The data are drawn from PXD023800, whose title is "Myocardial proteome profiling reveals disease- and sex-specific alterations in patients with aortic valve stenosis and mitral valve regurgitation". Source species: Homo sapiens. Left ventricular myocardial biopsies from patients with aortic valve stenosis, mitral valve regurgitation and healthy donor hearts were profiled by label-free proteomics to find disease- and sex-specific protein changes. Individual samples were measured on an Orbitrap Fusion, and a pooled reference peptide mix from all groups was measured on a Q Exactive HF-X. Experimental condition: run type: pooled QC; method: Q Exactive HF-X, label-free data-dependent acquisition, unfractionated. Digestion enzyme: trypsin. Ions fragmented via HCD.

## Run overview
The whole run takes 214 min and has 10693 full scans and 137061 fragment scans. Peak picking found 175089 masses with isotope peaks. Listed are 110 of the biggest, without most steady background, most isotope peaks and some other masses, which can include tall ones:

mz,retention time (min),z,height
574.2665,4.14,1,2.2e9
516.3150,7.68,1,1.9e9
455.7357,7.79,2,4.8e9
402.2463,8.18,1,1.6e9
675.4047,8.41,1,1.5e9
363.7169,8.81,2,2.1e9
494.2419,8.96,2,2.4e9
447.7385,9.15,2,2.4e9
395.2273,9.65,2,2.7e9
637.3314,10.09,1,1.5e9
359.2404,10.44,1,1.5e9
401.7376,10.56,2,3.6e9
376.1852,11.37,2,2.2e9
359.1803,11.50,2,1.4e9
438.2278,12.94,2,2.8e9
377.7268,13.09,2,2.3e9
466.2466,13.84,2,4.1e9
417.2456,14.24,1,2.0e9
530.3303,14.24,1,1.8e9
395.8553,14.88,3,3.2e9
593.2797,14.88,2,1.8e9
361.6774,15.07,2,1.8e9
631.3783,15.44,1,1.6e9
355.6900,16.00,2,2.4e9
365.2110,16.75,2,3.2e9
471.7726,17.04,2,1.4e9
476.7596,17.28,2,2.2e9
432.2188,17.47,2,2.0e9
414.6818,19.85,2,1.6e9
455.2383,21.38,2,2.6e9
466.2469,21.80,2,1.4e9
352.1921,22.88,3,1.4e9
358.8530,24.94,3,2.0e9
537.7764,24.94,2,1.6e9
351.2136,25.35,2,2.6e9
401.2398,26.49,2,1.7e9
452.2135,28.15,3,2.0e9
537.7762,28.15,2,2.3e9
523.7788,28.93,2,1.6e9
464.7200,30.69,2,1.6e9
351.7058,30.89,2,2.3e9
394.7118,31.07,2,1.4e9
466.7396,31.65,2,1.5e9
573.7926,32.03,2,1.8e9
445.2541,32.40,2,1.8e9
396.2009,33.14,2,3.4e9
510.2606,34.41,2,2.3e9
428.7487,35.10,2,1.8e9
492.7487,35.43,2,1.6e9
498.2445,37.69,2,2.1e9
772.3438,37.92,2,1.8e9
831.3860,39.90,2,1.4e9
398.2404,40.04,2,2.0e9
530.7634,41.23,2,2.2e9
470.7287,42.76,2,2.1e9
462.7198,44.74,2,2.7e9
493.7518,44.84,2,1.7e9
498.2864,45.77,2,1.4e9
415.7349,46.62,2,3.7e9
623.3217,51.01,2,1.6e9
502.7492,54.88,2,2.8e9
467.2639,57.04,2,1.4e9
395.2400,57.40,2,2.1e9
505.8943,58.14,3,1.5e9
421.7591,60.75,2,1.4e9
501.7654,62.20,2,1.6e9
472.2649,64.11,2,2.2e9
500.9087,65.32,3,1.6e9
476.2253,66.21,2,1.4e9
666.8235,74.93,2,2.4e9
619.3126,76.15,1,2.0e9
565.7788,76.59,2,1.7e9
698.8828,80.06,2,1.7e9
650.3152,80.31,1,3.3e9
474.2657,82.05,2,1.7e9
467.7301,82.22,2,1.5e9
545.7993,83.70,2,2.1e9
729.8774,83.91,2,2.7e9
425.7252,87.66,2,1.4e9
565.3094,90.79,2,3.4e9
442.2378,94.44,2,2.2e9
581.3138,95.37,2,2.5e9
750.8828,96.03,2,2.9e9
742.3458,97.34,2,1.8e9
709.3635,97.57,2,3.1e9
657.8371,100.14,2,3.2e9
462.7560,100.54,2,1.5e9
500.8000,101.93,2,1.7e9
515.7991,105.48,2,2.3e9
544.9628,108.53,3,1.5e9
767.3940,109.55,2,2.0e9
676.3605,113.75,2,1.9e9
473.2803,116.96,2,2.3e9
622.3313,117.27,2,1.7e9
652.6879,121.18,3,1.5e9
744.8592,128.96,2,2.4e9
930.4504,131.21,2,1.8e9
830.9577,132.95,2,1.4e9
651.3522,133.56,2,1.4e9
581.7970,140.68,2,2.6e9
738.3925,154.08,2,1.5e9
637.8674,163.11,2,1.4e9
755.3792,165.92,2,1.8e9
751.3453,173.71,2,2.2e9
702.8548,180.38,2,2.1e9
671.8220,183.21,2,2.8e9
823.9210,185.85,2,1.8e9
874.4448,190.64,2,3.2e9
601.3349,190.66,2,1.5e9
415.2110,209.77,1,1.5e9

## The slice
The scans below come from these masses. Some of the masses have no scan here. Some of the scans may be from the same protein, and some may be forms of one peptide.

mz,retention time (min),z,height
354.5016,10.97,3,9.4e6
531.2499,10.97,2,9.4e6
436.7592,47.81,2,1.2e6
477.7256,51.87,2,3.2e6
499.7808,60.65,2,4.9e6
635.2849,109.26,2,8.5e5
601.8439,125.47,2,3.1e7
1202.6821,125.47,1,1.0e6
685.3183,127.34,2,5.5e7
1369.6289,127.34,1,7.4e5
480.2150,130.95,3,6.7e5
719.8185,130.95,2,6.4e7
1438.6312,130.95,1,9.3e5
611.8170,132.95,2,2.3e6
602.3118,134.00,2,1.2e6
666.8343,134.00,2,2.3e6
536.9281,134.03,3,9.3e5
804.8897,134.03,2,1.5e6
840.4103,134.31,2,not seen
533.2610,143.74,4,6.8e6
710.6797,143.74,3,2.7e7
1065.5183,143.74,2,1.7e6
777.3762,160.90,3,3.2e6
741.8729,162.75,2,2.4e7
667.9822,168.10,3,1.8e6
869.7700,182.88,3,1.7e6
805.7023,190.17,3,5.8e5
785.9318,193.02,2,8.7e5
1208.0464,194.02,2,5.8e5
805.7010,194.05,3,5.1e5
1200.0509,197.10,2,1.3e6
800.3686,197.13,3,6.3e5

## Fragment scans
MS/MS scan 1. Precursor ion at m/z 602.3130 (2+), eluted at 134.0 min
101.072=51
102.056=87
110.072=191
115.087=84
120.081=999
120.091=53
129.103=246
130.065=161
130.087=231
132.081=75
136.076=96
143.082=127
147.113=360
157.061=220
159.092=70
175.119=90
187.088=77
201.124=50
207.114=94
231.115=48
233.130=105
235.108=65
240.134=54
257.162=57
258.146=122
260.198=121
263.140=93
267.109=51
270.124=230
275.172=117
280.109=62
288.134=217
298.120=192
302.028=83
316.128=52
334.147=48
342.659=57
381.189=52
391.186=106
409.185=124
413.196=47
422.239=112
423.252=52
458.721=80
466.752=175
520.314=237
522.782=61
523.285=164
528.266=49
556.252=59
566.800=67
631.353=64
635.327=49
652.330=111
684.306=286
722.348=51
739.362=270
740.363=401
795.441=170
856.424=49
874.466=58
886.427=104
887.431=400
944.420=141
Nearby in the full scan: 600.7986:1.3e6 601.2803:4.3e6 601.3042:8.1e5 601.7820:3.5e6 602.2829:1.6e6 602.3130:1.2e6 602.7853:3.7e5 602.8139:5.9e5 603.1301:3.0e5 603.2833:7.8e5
Potential peptides:
1. AAEHFQPYIK (prob. 99%)
Protein: Calsequestrin-2 (CASQ2, O14958)
Annotation: 120.081: Imm-F; 147.113: y(1); 684.306: b(6); 129.103: y(1)-H2O; 520.314: y(4); 130.087: y(1)-NH3; 110.072: Imm-H; 466.752: y(7)++; 795.441: y(6); 944.420: b(8); 143.082: b(2); 409.185: b(4); 260.198: y(2); 391.186: b(7)++; 136.076: Imm-Y; 102.056: Imm-E; 115.087: a(2); 556.252: b(5); 342.659: b(6)++; 381.189: a(4); 267.109: int EH; 101.072: Imm-Q; 334.147: b(6)-NH3++; 413.196: int HFQ

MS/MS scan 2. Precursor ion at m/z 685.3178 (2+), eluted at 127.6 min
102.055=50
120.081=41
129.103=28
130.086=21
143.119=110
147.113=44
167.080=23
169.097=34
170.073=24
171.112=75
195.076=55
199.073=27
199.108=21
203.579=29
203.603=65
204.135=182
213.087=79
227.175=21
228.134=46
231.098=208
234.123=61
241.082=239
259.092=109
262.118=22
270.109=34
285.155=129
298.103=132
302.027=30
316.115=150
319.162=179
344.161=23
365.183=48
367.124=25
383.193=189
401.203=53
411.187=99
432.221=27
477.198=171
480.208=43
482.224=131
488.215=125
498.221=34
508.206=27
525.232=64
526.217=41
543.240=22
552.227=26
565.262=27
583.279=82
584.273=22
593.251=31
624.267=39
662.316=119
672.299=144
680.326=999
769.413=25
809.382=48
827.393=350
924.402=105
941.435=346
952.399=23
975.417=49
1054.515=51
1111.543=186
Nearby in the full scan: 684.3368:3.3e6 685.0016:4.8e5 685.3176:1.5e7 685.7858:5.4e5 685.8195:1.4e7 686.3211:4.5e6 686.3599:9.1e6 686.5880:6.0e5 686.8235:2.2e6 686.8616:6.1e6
Potential peptides:
1. EEGLNFPTYDGK (prob. 99%)
Protein: Calsequestrin-2 (CASQ2, O14958)
Annotation: 680.326: y(6); 827.393: y(7); 941.435: y(8); 241.082: b(2)-H2O; 231.098: a(2); 1111.543: y(10); 204.135: y(2); 319.162: y(3); 477.198: int PTYD; 316.115: b(3); 672.299: b(6)-H2O; 298.103: b(3)-H2O; 482.224: y(4); 285.155: int GLN; 662.316: y(6)-H2O; 143.119: int GL-CO; 259.092: b(2); 924.402: y(8)-NH3; 411.187: b(4)-H2O; 171.112: int GL; 525.232: b(5)-H2O; 234.123: int NF-CO; 1054.515: y(9); 102.055: a(1); 809.382: y(7)-H2O; 228.134: int LN; 147.113: y(1); 120.081: Imm-F; 526.217: b(5)-NH3; 129.103: y(1)-H2O; 565.262: y(5)-H2O; 432.221: int GLNF; 262.118: int NF; 543.240: b(5); 199.108: int PT; 130.086: y(1)-NH3

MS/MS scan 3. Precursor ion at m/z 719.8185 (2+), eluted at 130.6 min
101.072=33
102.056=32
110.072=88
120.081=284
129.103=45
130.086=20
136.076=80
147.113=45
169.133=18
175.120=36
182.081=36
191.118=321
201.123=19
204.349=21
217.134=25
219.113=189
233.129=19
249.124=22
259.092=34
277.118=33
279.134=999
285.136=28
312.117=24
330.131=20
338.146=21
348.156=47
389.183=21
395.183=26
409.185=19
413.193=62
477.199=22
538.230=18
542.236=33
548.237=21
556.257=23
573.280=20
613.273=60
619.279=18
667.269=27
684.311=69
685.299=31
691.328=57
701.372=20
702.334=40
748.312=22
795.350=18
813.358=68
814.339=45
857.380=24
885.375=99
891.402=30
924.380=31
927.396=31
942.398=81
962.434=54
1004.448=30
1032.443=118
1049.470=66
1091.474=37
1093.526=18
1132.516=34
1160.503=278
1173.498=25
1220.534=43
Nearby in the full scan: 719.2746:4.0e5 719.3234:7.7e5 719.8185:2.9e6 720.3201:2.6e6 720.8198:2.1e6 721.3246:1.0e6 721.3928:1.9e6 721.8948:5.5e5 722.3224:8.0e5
Potential peptides:
1. AFEEAAEHFQPY (prob. 99%)
Protein: Calsequestrin-2 (CASQ2, O14958)
Annotation: 279.134: y(2); 191.118: a(2); 120.081: Imm-F; 1160.503: b(10); 219.113: b(2); 1032.443: b(9); 885.375: b(8); 110.072: Imm-H; 136.076: Imm-Y; 413.193: int HFQ; 691.328: y(5); 962.434: y(8); 348.156: b(3); 1220.534: y(10); 1091.474: y(9); 182.081: y(1); 259.092: int EE; 101.072: Imm-Q; 542.236: int EHFQ; 277.118: int FE; 102.056: Imm-E; 891.402: y(7); 1004.448: a(9); 285.136: int HF; 312.117: int EEA-H2O; 857.380: a(8); 748.312: b(7); 477.199: b(4); 249.124: int FE-CO; 548.237: b(5); 389.183: y(3)-H2O; 338.146: int AEH; 330.131: int EEA; 409.185: int AAEH; 619.279: b(6)

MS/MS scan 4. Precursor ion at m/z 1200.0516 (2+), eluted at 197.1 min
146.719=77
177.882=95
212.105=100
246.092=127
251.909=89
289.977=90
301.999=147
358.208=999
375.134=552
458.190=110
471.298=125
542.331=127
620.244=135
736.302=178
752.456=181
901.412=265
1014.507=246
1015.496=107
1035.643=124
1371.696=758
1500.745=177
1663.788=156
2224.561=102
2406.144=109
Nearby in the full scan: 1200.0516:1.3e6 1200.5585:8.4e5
Potential peptides:
1. MNEVDFYEPFMDEPIAIPNK (prob. 90%)
Protein: Calsequestrin-2 (CASQ2, O14958)
Annotation: 358.208: y(3); 1371.696: y(12); 375.134: b(3); 752.456: y(7); 736.302: b(6); 1500.745: y(13); 1663.788: y(14); 620.244: int PFMDE; 246.092: b(2); 542.331: y(5); 471.298: y(4); 458.190: int NEVD; 212.105: int PN

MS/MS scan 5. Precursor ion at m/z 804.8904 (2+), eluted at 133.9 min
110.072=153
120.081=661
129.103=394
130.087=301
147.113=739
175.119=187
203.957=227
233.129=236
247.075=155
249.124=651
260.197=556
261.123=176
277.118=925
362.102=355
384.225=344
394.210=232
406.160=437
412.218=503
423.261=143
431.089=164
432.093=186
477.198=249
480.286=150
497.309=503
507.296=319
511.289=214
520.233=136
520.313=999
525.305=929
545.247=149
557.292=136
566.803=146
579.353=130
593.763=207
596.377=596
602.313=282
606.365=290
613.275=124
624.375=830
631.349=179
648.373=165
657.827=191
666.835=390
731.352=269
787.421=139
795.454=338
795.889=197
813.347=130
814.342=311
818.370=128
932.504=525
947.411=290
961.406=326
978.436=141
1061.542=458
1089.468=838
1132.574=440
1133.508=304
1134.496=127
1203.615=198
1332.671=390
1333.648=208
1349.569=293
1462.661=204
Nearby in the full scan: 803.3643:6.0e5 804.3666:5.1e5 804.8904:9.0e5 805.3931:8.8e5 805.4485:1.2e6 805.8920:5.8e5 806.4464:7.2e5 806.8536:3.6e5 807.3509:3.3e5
Relative to scan 1, the neutral mass is about 405.15 Da heavier. The two peak together, so the shorter may have broken off the longer in the ion source. Shared peaks include scan 1's y(1), y(2) and y(4). Moved by the same mass, divided by the ion's charge: that scan's b(4) to 814.342 (b(7) here), b(5) to 961.406 (b(8) here), b(6) to 1089.468 (b(9) here), b(7)++ to 593.763 (b(10)++ here), b(8) to 1349.569 (b(11) here).
Potential peptides:
1. FEEAAEHFQPYIK (prob. 99%)
Protein: Calsequestrin-2 (CASQ2, O14958)
Annotation: 520.313: y(4); 277.118: b(2); 1089.468: b(9); 147.113: y(1); 120.081: Imm-F; 249.124: a(2); 260.197: y(2); 932.504: y(7); 1061.542: y(8); 1132.574: y(9); 406.160: b(3); 129.103: y(1)-H2O; 666.835: y(11)++; 1332.671: y(11); 961.406: b(8); 814.342: b(7); 130.087: y(1)-NH3; 1349.569: b(11); 602.313: y(10)++; 731.352: y(12)++; 477.198: b(4); 233.129: int PY-CO; 593.763: b(10)++; 1462.661: b(12); 1203.615: y(10); 795.889: parent-H2O++; 657.827: y(11)-H2O++; 631.349: y(5)-NH3; 261.123: int PY; 648.373: y(5); 110.072: Imm-H; 566.803: y(9)++; 423.261: y(3)

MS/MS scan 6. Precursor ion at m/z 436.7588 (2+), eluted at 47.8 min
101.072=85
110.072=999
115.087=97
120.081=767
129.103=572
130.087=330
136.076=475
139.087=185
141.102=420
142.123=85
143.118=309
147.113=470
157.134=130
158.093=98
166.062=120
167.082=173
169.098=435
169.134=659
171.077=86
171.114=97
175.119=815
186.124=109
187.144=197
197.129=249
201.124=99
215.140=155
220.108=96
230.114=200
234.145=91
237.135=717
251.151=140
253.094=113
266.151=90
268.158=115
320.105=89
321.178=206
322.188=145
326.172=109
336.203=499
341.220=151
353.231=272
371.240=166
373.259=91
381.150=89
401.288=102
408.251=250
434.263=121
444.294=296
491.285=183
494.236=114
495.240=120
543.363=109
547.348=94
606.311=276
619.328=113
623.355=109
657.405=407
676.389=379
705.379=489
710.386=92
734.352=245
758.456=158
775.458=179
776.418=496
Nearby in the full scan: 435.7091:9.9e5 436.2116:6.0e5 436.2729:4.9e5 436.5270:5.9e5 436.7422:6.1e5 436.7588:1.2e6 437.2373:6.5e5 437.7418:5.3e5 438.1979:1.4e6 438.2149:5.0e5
Potential peptides:
1. PVEIISSK (prob. 99%)
Protein: Calsequestrin-2 (CASQ2, O14958)
Annotation: 169.134: a(2); 129.103: y(1)-H2O; 147.113: y(1); 676.389: y(6); 130.087: y(1)-NH3; 197.129: b(2); 321.178: y(3); 775.458: y(7); 434.263: y(4); 326.172: b(3); 547.348: y(5); 234.145: y(2)

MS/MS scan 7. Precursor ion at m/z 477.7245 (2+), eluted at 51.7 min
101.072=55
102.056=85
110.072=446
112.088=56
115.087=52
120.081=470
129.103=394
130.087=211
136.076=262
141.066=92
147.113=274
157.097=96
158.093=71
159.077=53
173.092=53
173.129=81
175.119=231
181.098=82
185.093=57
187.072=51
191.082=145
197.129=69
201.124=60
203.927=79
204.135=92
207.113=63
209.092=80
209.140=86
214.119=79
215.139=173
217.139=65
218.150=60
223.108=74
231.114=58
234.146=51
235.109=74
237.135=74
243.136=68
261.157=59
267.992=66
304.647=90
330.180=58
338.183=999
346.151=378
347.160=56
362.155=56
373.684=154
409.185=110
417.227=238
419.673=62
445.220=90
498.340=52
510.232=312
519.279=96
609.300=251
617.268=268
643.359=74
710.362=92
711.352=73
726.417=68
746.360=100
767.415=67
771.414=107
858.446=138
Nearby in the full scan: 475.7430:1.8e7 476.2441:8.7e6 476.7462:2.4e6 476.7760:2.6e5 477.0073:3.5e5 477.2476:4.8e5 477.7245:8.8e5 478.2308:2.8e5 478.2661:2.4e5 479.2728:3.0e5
Potential peptides:
1. [Gln->pyro-Glu]-QPHVGDYR (prob. 99%)
Protein: Proteasome activator complex subunit 1 (PSME1, Q06323)
Annotation: 338.183: y(2); 110.072: Imm-H; 129.103: int VG-CO; 346.151: b(3); 510.232: y(4); 617.268: b(6); 136.076: Imm-Y; 609.300: y(5); 417.227: a(4); 175.119: y(1); 373.684: y(6)++; 191.082: b(2)-H2O; 409.185: int HVGD; 746.360: y(6); 157.097: int VG; 445.220: b(4); 209.140: int HV-CO; 181.098: a(2); 209.092: b(2); 237.135: int HV; 158.093: y(1)-NH3; 112.088: Imm-R-NH3; 101.072: Imm-Q

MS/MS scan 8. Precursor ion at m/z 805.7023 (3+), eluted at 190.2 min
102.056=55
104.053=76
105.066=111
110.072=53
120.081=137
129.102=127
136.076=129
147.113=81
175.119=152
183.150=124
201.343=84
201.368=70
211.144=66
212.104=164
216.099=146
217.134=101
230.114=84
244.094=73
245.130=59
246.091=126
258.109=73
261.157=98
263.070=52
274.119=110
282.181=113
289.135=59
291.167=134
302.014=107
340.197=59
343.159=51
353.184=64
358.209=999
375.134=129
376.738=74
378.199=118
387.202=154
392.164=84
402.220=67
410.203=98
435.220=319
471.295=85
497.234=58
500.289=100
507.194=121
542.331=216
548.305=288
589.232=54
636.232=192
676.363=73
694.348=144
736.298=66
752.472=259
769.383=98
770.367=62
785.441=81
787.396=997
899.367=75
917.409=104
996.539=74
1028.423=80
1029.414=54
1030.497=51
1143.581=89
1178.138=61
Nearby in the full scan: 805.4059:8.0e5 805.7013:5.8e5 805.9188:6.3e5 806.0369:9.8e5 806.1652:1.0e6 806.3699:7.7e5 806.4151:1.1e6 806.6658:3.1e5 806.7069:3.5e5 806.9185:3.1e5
Relative to scan 4, this peptide measures about 16.00 Da heavier. Shared peaks include scan 4's b(2), b(3), b(6), y(3), y(4), y(5) and y(7).
Potential peptides:
1. MNEVDFYEPFM[Oxidation]DEPIAIPNK (prob. 98%)
Protein: Calsequestrin-2 (CASQ2, O14958)
Annotation: 358.209: y(3); 752.472: y(7); 542.331: y(5); 636.232: int PFM[Oxidation]DE; 694.348: y(12)++; 120.081: Imm-F; 375.134: b(3); 136.076: Imm-Y; 129.102: y(1)-H2O; 246.091: b(2); 507.194: int PFM[Oxidation]D; 282.181: int PIA; 261.157: y(2); 1143.581: y(10); 471.295: y(4); 392.164: int PFM[Oxidation]; 147.113: y(1); 1028.423: b(8); 104.053: Imm-M; 899.367: b(7); 996.539: y(9); 376.738: y(7)++; 736.298: b(6); 340.197: y(3)-H2O; 102.056: Imm-E; 589.232: b(5); 343.159: int NEV

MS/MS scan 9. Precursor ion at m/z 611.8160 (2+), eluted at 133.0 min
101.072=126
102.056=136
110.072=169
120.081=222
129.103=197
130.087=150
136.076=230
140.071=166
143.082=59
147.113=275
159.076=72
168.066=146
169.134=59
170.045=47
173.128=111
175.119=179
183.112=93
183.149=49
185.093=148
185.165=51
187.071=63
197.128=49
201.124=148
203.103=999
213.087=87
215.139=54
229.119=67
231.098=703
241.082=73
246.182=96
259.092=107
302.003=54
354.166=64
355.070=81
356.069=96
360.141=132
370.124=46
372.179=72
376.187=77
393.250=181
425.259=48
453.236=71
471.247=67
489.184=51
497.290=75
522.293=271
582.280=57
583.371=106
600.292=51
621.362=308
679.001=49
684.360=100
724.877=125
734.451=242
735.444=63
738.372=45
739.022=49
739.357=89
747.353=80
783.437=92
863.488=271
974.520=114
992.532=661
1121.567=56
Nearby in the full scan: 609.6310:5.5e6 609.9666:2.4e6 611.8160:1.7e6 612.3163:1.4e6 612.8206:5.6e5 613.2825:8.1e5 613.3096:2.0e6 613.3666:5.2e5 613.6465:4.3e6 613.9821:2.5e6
Potential peptides:
1. TEEELVEFVK (prob. 99%)
Protein: Calsequestrin-2 (CASQ2, O14958)
Annotation: 203.103: a(2); 231.098: b(2); 992.532: y(8); 621.362: y(5); 147.113: y(1); 522.293: y(4); 863.488: y(7); 734.451: y(6); 120.081: Imm-F; 129.103: y(1)-H2O; 393.250: y(3); 130.087: y(1)-NH3; 201.124: int VE-CO; 102.056: Imm-E; 360.141: b(3); 974.520: y(8)-H2O; 259.092: int EE; 246.182: y(2); 213.087: b(2)-H2O; 376.187: int VEF; 241.082: int EE-H2O; 372.179: int EEL; 471.247: int EELV; 229.119: int VE; 354.166: int EEL-H2O; 1121.567: y(9); 489.184: b(4)

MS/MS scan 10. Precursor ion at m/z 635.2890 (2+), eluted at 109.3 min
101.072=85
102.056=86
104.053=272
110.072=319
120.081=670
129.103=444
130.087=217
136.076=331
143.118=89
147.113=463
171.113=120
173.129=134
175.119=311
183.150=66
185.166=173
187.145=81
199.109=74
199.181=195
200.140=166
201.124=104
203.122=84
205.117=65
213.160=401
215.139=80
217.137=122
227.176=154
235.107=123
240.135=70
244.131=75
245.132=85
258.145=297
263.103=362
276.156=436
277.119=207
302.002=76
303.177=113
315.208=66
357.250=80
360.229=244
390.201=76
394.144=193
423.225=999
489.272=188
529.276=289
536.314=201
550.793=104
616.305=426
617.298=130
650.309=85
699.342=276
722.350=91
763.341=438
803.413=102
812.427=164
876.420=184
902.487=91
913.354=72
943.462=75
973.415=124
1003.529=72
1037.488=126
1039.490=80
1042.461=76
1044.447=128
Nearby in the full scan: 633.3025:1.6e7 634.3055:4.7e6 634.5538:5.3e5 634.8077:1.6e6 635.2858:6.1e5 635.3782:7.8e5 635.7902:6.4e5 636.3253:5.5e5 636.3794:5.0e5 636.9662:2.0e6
Potential peptides:
1. FDMLM[Oxidation]SPEGAR (prob. 90%)
Protein: Leucine-rich repeat-containing protein 20 (LRRC20, Q8TCA0)
Annotation: 120.081: Imm-F; 763.341: y(7); 616.305: y(6); 263.103: b(2); 175.119: y(1); 529.276: y(5); 699.342: y(7)-CH4SO; 104.053: Imm-M; 394.144: b(3); 876.420: y(8); 812.427: y(8)-CH4SO; 235.107: a(2); 303.177: y(3); 102.056: Imm-E; 943.462: y(9)-CH4SO

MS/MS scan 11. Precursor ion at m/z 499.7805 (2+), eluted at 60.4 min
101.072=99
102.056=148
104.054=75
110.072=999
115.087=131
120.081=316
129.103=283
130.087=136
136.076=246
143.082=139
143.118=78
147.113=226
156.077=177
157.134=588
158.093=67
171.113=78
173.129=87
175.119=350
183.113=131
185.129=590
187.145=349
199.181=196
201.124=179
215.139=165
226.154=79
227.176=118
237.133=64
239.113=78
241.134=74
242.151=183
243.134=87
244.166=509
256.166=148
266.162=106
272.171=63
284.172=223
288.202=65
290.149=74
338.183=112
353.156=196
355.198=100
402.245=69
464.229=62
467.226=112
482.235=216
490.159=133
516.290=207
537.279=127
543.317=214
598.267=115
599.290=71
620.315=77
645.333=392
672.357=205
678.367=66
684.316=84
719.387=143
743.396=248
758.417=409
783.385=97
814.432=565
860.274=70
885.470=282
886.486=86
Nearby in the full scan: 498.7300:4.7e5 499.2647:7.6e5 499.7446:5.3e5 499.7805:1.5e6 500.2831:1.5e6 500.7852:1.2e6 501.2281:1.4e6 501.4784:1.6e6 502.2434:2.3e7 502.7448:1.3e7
Potential peptides:
1. LAAAEGLEPK (prob. 99%)
Protein: Protein phosphatase inhibitor 2 family member B (PPP1R2B, Q6NXS1) (or a close relative)
Annotation: 185.129: b(2); 157.134: a(2); 814.432: y(8); 244.166: y(2); 129.103: y(1)-H2O; 885.470: y(9); 743.396: y(7); 147.113: y(1); 543.317: y(5); 672.357: y(6); 256.166: b(3); 102.056: Imm-E; 130.087: y(1)-NH3; 355.198: y(3)-H2O; 226.154: y(2)-H2O

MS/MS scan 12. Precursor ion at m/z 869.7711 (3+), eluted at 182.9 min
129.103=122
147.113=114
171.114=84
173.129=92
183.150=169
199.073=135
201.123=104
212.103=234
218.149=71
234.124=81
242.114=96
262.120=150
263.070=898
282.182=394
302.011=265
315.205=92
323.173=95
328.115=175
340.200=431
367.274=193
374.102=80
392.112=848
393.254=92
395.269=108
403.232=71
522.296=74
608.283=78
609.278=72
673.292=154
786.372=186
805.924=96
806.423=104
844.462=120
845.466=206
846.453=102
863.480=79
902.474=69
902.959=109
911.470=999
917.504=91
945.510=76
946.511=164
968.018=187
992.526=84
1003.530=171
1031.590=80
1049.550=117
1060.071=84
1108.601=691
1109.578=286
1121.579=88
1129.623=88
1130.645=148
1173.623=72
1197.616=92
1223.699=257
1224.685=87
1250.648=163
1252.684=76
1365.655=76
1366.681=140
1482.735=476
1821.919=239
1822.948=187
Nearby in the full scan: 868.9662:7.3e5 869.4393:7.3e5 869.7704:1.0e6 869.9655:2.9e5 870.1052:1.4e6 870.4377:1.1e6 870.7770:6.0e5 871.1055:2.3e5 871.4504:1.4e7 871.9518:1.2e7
Compared with scan 9, this peptide measures about 1384.67 Da heavier. Recurring here: that scan's y(1), y(3), y(4), y(7), y(8) and y(9).
Potential peptides:
1. M[Oxidation]DEPIAIPNKPYTEEELVEFVK (prob. 99%)
Protein: Calsequestrin-2 (CASQ2, O14958)
Annotation: 911.470: y(15)++; 263.070: b(2); 392.112: b(3); 1108.601: y(19)++; 1482.735: y(12); 340.200: int PNK; 282.182: int PIA; 1821.919: y(15); 212.103: int PN; 845.466: y(7)-H2O; 968.018: y(16)++; 786.372: b(7); 328.115: b(3)-CH4SO; 1003.530: y(17)++; 673.292: b(6); 199.073: b(2)-CH4SO; 129.103: y(1)-H2O; 147.113: y(1); 902.959: y(15)-NH3++; 395.269: int PIAI; 806.423: y(13)++ iso1; 846.453: y(7)-NH3; 805.924: y(13)++; 393.254: y(3); 1121.579: y(9); 1060.071: y(18)++; 992.526: y(8); 374.102: b(3)-H2O; 863.480: y(7); 522.296: y(4); 902.474: y(15)-H2O++

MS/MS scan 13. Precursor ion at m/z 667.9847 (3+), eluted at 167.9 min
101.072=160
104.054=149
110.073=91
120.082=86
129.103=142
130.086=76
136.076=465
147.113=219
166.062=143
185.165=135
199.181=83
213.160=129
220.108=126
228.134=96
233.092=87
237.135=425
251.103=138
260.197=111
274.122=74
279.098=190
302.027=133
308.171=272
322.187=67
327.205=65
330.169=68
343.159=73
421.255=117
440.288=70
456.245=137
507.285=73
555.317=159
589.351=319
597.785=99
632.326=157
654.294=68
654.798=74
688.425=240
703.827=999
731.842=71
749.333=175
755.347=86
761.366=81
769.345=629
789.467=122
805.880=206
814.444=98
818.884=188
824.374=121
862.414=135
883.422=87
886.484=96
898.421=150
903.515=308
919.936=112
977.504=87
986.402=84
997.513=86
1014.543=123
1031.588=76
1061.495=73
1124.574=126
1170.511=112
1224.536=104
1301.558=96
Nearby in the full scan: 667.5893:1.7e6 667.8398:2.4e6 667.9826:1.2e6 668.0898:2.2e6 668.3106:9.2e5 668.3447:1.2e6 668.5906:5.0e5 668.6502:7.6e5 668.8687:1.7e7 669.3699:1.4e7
Potential peptides:
1. YDLLC[Carbamidomethyl]LYYHEPVSSDK (prob. 90%)
Protein: Calsequestrin-2 (CASQ2, O14958)
Annotation: 136.076: Imm-Y; 147.113: y(1); 805.880: y(13)++; 279.098: b(2); 749.333: y(12)++; 632.326: y(6); 898.421: y(8); 129.103: y(1)-H2O; 251.103: a(2); 862.414: y(14)++; 919.936: y(15)++; 1224.536: y(10); 110.073: Imm-H; 761.366: y(7); 130.086: y(1)-NH3; 1061.495: y(9)
Likely interfering peptide: VHAIQC[Carbamidomethyl]DVRDPDMVQNTVSELIK, 4+, precursor 667.59. Ions: 237.135: b(2); 260.197: y(2); 308.171: b(3); 421.255: b(4); 688.425: y(6); 789.467: y(7); 824.374: b(7); 903.515: y(8)

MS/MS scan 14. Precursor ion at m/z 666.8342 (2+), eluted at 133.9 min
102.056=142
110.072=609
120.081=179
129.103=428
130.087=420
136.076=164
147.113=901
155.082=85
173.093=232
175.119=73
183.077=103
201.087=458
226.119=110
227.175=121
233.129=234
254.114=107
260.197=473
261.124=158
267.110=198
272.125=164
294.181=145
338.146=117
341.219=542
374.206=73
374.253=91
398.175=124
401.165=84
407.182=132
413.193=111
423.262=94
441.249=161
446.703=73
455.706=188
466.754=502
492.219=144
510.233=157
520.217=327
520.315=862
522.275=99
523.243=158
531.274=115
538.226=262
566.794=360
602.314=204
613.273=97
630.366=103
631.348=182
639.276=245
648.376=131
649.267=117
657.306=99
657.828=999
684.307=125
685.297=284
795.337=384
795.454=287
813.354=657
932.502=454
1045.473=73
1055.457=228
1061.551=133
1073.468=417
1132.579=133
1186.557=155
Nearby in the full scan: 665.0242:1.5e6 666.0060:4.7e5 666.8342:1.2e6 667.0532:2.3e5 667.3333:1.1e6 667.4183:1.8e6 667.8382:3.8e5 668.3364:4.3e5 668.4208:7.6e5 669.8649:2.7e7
Against scan 1, the neutral mass is about 129.04 Da heavier. The two peak together, so the shorter may have broken off the longer in the ion source. Shared peaks include that scan's y(1), y(2), y(4) and y(7)++. Moved by the same mass, divided by the ion's charge: that scan's b(2) to 272.125 (b(3) here), b(4) to 538.226 (b(5) here), b(5) to 685.297 (b(6) here), b(6) to 813.354 (b(7) here), b(6)++ to 407.182 (b(7)++ here).
Potential peptides:
1. EAAEHFQPYIK (prob. 99%)
Protein: Calsequestrin-2 (CASQ2, O14958)
Annotation: 657.828: parent-H2O++; 147.113: y(1); 520.315: y(4); 813.354: b(7); 110.072: Imm-H; 466.754: y(7)++; 260.197: y(2); 201.087: b(2); 932.502: y(7); 129.103: y(1)-H2O; 130.087: y(1)-NH3; 1073.468: b(9); 795.337: b(7)-H2O; 566.794: y(9)++; 520.217: b(5)-H2O; 685.297: b(6); 538.226: b(5); 233.129: int PY-CO; 173.093: a(2); 1055.457: b(9)-H2O; 602.314: y(10)++; 267.110: int EH; 455.706: b(8)++; 631.348: y(5)-NH3; 120.081: Imm-F; 136.076: Imm-Y; 272.125: b(3); 261.124: int PY; 510.233: a(5); 1186.557: b(10); 102.056: a(1); 1061.551: y(8); 1132.579: y(9); 407.182: b(7)++; 648.376: y(5); 398.175: b(7)-H2O++; 338.146: int AEH; 531.274: y(8)++; 413.193: int HFQ; 226.119: int QP; 254.114: b(3)-H2O; 183.077: b(2)-H2O; 522.275: y(8)-H2O++; 423.262: y(3); 401.165: b(4); 446.703: b(8)-H2O++; 374.206: int PYI; 1045.473: a(9)

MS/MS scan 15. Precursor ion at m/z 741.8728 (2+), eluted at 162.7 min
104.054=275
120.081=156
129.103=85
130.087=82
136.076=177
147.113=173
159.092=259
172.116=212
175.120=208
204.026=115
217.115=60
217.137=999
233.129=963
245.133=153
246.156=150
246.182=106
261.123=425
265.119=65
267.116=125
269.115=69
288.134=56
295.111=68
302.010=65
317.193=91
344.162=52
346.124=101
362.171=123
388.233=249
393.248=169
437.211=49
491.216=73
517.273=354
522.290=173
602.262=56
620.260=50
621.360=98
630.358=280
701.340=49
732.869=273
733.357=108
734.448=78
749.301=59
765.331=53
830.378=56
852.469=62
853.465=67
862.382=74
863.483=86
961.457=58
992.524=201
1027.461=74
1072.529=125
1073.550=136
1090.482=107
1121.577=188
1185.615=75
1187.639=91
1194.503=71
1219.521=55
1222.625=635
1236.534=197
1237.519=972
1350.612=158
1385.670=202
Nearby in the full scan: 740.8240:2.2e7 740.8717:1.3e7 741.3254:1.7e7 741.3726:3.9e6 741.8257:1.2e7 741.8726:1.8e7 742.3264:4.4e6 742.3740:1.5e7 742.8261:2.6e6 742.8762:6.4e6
Compared with scan 9, the neutral mass is about 260.11 Da heavier. Shared peaks include scan 9's y(2), y(3), y(4), y(5), y(6), y(7), y(8) and y(9). Shifted by that mass: that scan's b(2) to 491.216 (b(4) here), b(3) to 620.260 (b(5) here), b(4) to 749.301 (b(6) here).
Potential peptides:
1. PYTEEELVEFVK (prob. 99%)
Protein: Calsequestrin-2 (CASQ2, O14958)
Annotation: 233.129: a(2); 1222.625: y(10); 261.123: b(2); 732.869: parent-H2O++; 1385.670: y(11); 992.524: y(8); 1121.577: y(9); 136.076: Imm-Y; 147.113: y(1); 522.290: y(4); 393.248: y(3); 120.081: Imm-F; 362.171: b(3); 733.357: parent-NH3++; 1090.482: b(9); 246.182: y(2); 621.360: y(5); 863.483: y(7); 129.103: y(1)-H2O; 130.087: y(1)-NH3; 734.448: y(6); 862.382: b(7); 491.216: b(4); 265.119: int YT; 749.301: b(6); 961.457: b(8); 344.162: b(3)-H2O; 620.260: b(5)

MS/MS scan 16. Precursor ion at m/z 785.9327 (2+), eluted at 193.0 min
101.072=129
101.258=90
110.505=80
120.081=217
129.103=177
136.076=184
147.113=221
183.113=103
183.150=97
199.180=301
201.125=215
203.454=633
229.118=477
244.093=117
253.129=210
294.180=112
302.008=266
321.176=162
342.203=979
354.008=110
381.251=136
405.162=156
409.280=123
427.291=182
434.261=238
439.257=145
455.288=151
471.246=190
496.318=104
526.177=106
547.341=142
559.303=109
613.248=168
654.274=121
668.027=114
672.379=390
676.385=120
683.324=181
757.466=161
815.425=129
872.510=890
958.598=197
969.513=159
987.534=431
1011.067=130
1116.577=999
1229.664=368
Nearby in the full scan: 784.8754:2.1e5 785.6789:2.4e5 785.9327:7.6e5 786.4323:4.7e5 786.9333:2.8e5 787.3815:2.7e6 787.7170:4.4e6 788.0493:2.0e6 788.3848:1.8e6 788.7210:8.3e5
Relative to scan 6, this peptide measures about 698.35 Da heavier. The peaks in common include that scan's y(1), y(3), y(4), y(5) and y(6).
Potential peptides:
1. LDLIEDPVEIISSK (prob. 99%)
Protein: Calsequestrin-2 (CASQ2, O14958)
Annotation: 1116.577: y(10); 342.203: b(3); 872.510: y(8); 229.118: b(2); 987.534: y(9); 1229.664: y(11); 434.261: y(4); 147.113: y(1); 201.125: a(2); 471.246: int DLIE; 427.291: a(4); 129.103: y(1)-H2O; 321.176: y(3); 969.513: y(9)-H2O; 455.288: b(4); 439.257: int PVEI; 547.341: y(5); 676.385: y(6)

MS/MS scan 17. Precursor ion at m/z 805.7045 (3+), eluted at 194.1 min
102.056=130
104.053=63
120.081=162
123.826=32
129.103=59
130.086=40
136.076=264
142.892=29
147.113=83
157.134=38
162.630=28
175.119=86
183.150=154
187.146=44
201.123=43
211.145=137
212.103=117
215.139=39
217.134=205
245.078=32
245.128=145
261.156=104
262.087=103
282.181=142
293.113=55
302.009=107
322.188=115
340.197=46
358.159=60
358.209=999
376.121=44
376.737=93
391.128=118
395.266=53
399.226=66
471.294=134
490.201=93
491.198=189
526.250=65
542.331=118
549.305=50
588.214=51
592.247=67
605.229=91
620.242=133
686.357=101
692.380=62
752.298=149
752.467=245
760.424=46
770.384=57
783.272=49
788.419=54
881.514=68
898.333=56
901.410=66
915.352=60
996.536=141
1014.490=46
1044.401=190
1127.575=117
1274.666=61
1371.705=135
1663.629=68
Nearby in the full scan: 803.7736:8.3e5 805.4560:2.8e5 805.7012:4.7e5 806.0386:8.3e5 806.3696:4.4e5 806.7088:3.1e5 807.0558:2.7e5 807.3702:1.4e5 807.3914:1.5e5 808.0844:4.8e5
Same precursor as scan 8, but 4 min later. A modification may sit on another residue here, which would move the fragments between the two sites. Recurring here: scan 8's y(1), y(2), y(3), y(4), y(5), y(7), y(7)++ and y(9).
Potential peptides:
1. M[Oxidation]NEVDFYEPFMDEPIAIPNK (prob. 99%)
Protein: Calsequestrin-2 (CASQ2, O14958)
Annotation: 358.209: y(3); 136.076: Imm-Y; 752.467: y(7); 217.134: int PF-CO; 1044.401: b(8); 491.198: int PFMD; 120.081: Imm-F; 183.150: int PI-CO; 752.298: b(6); 245.128: int PF; 282.181: int PIA; 996.536: y(9); 211.145: int PI; 1371.705: y(12); 471.294: y(4); 620.242: int PFMDE; 102.056: Imm-E; 542.331: y(5); 391.128: b(3); 212.103: int PN; 1127.575: y(10); 261.156: y(2); 262.087: b(2); 686.357: y(12)++; 376.737: y(7)++; 490.201: b(4); 605.229: b(5); 147.113: y(1); 881.514: y(8); 1663.629: b(13); 104.053: Imm-M; 1274.666: y(11); 915.352: b(7); 129.103: y(1)-H2O; 898.333: b(7)-NH3; 293.113: int YE; 395.266: int PIAI; 340.197: y(3)-H2O; 376.121: int MDE; 130.086: y(1)-NH3; 245.078: int DE

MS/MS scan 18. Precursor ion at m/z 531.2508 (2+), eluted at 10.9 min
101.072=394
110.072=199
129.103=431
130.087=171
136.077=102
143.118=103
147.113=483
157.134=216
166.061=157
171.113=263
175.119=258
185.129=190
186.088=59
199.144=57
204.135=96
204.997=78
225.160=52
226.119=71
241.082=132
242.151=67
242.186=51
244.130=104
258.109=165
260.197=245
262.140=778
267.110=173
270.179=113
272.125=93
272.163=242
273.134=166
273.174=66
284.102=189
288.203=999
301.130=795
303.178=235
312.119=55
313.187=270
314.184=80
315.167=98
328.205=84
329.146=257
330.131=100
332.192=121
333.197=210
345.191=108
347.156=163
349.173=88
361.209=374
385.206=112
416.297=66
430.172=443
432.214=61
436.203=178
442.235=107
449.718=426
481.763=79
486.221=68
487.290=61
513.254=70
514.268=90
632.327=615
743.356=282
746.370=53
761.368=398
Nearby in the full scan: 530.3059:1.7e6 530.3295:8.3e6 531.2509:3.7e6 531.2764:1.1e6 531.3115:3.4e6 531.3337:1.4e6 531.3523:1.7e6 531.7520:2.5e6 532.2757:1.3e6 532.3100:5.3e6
Relative to scan 13, the neutral mass is about 940.45 Da lighter. Shared peaks include that scan's y(1), y(6) and y(7). Moved by the same mass, divided by the ion's charge: that scan's y(15)++ to 449.718 (y(8)++ here).
Potential peptides:
1. YHEPVSSDK (prob. 99%)
Protein: Calsequestrin-2 (CASQ2, O14958)
Annotation: 301.130: b(2); 262.140: y(2); 632.327: y(6); 147.113: y(1); 430.172: b(3); 129.103: y(1)-H2O; 449.718: y(8)++; 761.368: y(7); 743.356: y(7)-H2O; 110.072: Imm-H; 436.203: y(4); 130.087: y(1)-NH3; 273.134: a(2); 244.130: y(2)-H2O; 136.077: Imm-Y; 349.173: y(3); 486.221: int PVSSD

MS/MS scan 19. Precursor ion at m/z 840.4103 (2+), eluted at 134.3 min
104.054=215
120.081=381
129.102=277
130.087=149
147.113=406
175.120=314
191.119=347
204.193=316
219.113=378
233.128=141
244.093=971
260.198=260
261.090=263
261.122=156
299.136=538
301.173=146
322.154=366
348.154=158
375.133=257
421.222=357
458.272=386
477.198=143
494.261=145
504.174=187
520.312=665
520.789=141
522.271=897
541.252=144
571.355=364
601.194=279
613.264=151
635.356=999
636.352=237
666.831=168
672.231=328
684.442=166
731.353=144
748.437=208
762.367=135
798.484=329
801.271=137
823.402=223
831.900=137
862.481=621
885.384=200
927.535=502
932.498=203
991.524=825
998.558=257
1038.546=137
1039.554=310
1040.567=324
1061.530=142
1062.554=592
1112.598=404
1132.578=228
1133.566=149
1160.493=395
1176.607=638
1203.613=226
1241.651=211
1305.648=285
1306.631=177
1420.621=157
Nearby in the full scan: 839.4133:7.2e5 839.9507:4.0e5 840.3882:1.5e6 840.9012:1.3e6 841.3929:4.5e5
Against scan 5, the neutral mass is about 71.04 Da heavier. Shared peaks include scan 5's y(1), y(2), y(4), y(7), y(9), y(10), y(11)++ and y(12)++. Shifted by that mass: that scan's b(2) to 348.154 (b(3) here), b(3) to 477.198 (b(4) here), b(9) to 1160.493 (b(10) here), b(11) to 1420.621 (b(12) here).
Potential peptides:
1. AFEEAAEHFQPYIK (prob. 99%)
Protein: Calsequestrin-2 (CASQ2, O14958)
Annotation: 522.271: y(8)-H2O++; 520.312: y(4); 147.113: y(1); 1160.493: b(10); 120.081: Imm-F; 219.113: b(2); 191.119: a(2); 129.102: y(1)-H2O; 260.198: y(2); 1132.578: y(9); 1203.613: y(10); 932.498: y(7); 666.831: y(11)++; 348.154: b(3); 1420.621: b(12); 130.087: y(1)-NH3; 731.353: y(12)++; 477.198: b(4); 831.900: parent-NH3++

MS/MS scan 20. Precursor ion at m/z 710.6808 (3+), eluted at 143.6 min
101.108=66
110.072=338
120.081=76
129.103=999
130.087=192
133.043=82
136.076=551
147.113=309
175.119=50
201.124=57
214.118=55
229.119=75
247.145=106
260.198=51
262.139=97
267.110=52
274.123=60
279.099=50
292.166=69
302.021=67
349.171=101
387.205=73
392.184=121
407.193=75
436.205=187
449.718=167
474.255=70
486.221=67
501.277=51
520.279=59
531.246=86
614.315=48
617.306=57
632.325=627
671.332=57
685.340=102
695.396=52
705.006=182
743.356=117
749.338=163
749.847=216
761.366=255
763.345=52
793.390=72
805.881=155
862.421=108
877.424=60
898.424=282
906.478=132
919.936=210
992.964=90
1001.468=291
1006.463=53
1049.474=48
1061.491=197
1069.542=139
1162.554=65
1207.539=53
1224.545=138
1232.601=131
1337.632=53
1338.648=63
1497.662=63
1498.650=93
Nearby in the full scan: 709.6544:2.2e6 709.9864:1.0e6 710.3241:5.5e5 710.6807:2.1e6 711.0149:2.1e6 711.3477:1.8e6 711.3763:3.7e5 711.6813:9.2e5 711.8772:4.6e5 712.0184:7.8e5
Relative to scan 13, the neutral mass is about 128.09 Da heavier. The peaks in common include scan 13's y(7), y(8), y(9), y(10), y(12)++, y(13)++, y(14)++ and y(15)++. Moved by the same mass: that scan's b(2) to 407.193 (b(3) here).
Potential peptides:
1. KYDLLC[Carbamidomethyl]LYYHEPVSSDK (prob. 99%)
Protein: Calsequestrin-2 (CASQ2, O14958)
Annotation: 129.103: y(1)-H2O; 632.325: y(6); 136.076: Imm-Y; 110.072: Imm-H; 147.113: y(1); 1001.468: y(16)++; 898.424: y(8); 761.366: y(7); 749.847: b(11)++; 919.936: y(15)++; 1061.491: y(9); 130.087: y(1)-NH3; 436.205: y(4); 705.006: parent-NH3+++; 449.718: y(8)++; 749.338: y(12)++; 805.881: y(13)++; 1069.542: b(8); 1224.545: y(10); 906.478: b(7); 1232.601: b(9); 392.184: int YDL; 743.356: y(7)-H2O; 862.421: y(14)++; 685.340: b(10)++; 349.171: y(3); 262.139: y(2); 992.964: y(16)-NH3++; 531.246: y(9)++; 133.043: Imm-C(cam); 229.119: int DL; 407.193: b(3); 387.205: int LLC[Carbamidomethyl]; 793.390: b(6); 292.166: b(2); 486.221: int PVSSD; 101.108: a(1); 1497.662: y(12); 274.123: int LC[Carbamidomethyl]; 520.279: b(4); 201.124: int DL-CO; 1337.632: y(11); 1207.539: y(10)-NH3; 267.110: int HE; 279.099: int YD; 614.315: y(6)-H2O

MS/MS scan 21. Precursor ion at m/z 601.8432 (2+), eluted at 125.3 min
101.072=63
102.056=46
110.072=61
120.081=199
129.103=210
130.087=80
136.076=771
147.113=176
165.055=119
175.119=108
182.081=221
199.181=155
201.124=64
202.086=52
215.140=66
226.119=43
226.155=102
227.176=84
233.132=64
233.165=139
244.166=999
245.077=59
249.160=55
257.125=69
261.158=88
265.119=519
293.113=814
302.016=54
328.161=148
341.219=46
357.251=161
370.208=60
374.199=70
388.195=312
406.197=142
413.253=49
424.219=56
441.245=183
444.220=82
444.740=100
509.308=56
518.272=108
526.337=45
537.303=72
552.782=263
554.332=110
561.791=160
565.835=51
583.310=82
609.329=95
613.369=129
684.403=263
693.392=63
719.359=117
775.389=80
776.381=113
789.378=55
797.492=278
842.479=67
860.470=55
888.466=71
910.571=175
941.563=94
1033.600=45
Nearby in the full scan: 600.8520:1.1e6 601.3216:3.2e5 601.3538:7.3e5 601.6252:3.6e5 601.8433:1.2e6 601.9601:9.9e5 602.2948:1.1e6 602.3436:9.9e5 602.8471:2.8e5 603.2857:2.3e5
Potential peptides:
1. YEILAANAIPK (prob. 99%)
Protein: Myosin-11 (MYH11, P35749)
Annotation: 244.166: y(2); 293.113: b(2); 136.076: Imm-Y; 265.119: a(2); 797.492: y(8); 684.403: y(7); 129.103: y(1)-H2O; 147.113: y(1); 910.571: y(9); 357.251: y(3); 199.181: int IL-CO; 328.161: int AANA; 406.197: b(3); 613.369: y(6); 226.155: y(2)-H2O; 227.176: int IL; 130.087: y(1)-NH3; 257.125: int AAN; 370.208: int LAAN; 102.056: Imm-E

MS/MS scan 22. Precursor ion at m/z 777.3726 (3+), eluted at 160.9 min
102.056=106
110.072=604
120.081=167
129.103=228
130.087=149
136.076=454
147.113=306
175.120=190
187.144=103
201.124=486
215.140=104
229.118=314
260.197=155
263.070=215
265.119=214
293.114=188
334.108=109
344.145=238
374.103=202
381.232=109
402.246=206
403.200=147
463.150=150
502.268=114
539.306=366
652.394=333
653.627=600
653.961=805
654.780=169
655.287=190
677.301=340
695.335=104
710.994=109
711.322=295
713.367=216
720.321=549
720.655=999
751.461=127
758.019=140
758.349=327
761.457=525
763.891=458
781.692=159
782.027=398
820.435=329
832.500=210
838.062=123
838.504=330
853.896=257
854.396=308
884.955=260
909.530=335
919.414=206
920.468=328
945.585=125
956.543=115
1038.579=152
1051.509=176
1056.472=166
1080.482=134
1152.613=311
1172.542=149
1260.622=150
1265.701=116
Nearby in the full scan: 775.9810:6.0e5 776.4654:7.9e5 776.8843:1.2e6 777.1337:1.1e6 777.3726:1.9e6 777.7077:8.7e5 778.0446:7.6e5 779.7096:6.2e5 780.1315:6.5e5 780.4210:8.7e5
Potential peptides:
1. VEDM[Oxidation]AELTC[Carbamidomethyl]LNEASVLHNLR (prob. 90%)
Protein: Myosin-11 (MYH11, P35749)
Annotation: 110.072: Imm-H; 201.124: a(2); 763.891: y(13)++; 539.306: y(4); 909.530: y(8); 652.394: y(5); 820.435: y(14)++; 920.468: y(16)++; 229.118: b(2); 1152.613: y(10); 884.955: y(15)++; 344.145: b(3); 713.367: y(12)++; 402.246: y(3); 175.120: y(1); 1051.509: y(18)++; 1038.579: y(9); 463.150: int EDM[Oxidation]A; 751.461: y(6); 1265.701: y(11); 334.108: int DM[Oxidation]A; 102.056: Imm-E

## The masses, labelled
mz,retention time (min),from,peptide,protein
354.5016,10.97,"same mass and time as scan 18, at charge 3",YHEPVSSDK,CASQ2
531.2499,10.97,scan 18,YHEPVSSDK,CASQ2
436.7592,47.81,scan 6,PVEIISSK,CASQ2
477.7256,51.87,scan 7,[Gln->pyro-Glu]-QPHVGDYR,PSME1
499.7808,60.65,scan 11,LAAAEGLEPK,PPP1R2B (or a close relative)
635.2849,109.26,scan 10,FDMLM[Oxidation]SPEGAR,LRRC20
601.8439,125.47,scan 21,YEILAANAIPK,MYH11
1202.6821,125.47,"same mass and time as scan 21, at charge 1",YEILAANAIPK,MYH11
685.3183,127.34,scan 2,EEGLNFPTYDGK,CASQ2
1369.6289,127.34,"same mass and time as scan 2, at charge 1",EEGLNFPTYDGK,CASQ2
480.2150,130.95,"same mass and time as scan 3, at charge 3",AFEEAAEHFQPY,CASQ2
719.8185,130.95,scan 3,AFEEAAEHFQPY,CASQ2
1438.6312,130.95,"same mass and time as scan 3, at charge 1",AFEEAAEHFQPY,CASQ2
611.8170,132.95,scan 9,TEEELVEFVK,CASQ2
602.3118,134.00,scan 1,AAEHFQPYIK,CASQ2
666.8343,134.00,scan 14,EAAEHFQPYIK,CASQ2
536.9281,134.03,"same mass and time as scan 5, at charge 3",FEEAAEHFQPYIK,CASQ2
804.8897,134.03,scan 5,FEEAAEHFQPYIK,CASQ2
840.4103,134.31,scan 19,AFEEAAEHFQPYIK,CASQ2
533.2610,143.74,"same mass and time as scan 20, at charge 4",KYDLLC[Carbamidomethyl]LYYHEPVSSDK,CASQ2
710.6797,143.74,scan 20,KYDLLC[Carbamidomethyl]LYYHEPVSSDK,CASQ2
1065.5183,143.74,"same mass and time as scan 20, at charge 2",KYDLLC[Carbamidomethyl]LYYHEPVSSDK,CASQ2
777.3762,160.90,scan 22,VEDM[Oxidation]AELTC[Carbamidomethyl]LNEASVLHNLR,MYH11
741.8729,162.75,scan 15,PYTEEELVEFVK,CASQ2
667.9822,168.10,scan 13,YDLLC[Carbamidomethyl]LYYHEPVSSDK,CASQ2
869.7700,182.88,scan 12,M[Oxidation]DEPIAIPNKPYTEEELVEFVK,CASQ2
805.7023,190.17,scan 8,MNEVDFYEPFM[Oxidation]DEPIAIPNK,CASQ2
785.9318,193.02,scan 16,LDLIEDPVEIISSK,CASQ2
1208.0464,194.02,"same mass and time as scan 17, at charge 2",M[Oxidation]NEVDFYEPFMDEPIAIPNK,CASQ2
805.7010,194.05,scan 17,M[Oxidation]NEVDFYEPFMDEPIAIPNK,CASQ2
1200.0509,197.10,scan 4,MNEVDFYEPFMDEPIAIPNK,CASQ2
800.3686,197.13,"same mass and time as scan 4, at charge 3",MNEVDFYEPFMDEPIAIPNK,CASQ2

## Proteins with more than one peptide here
- Scans 1, 2, 3, 4, 5, 6, 8, 9, 12, 13, 14, 15, 16, 17, 18, 19 and 20: 15 peptides of Calsequestrin-2 (CASQ2, O14958). These scans cover residues 20-31, 48-64, 139-152, 181-194 and 211-242 of its 399 residues.
- Scans 21 and 22: 2 peptides of Myosin-11 (MYH11, P35749). These scans cover residues 87-106 and 728-738 of its 1972 residues.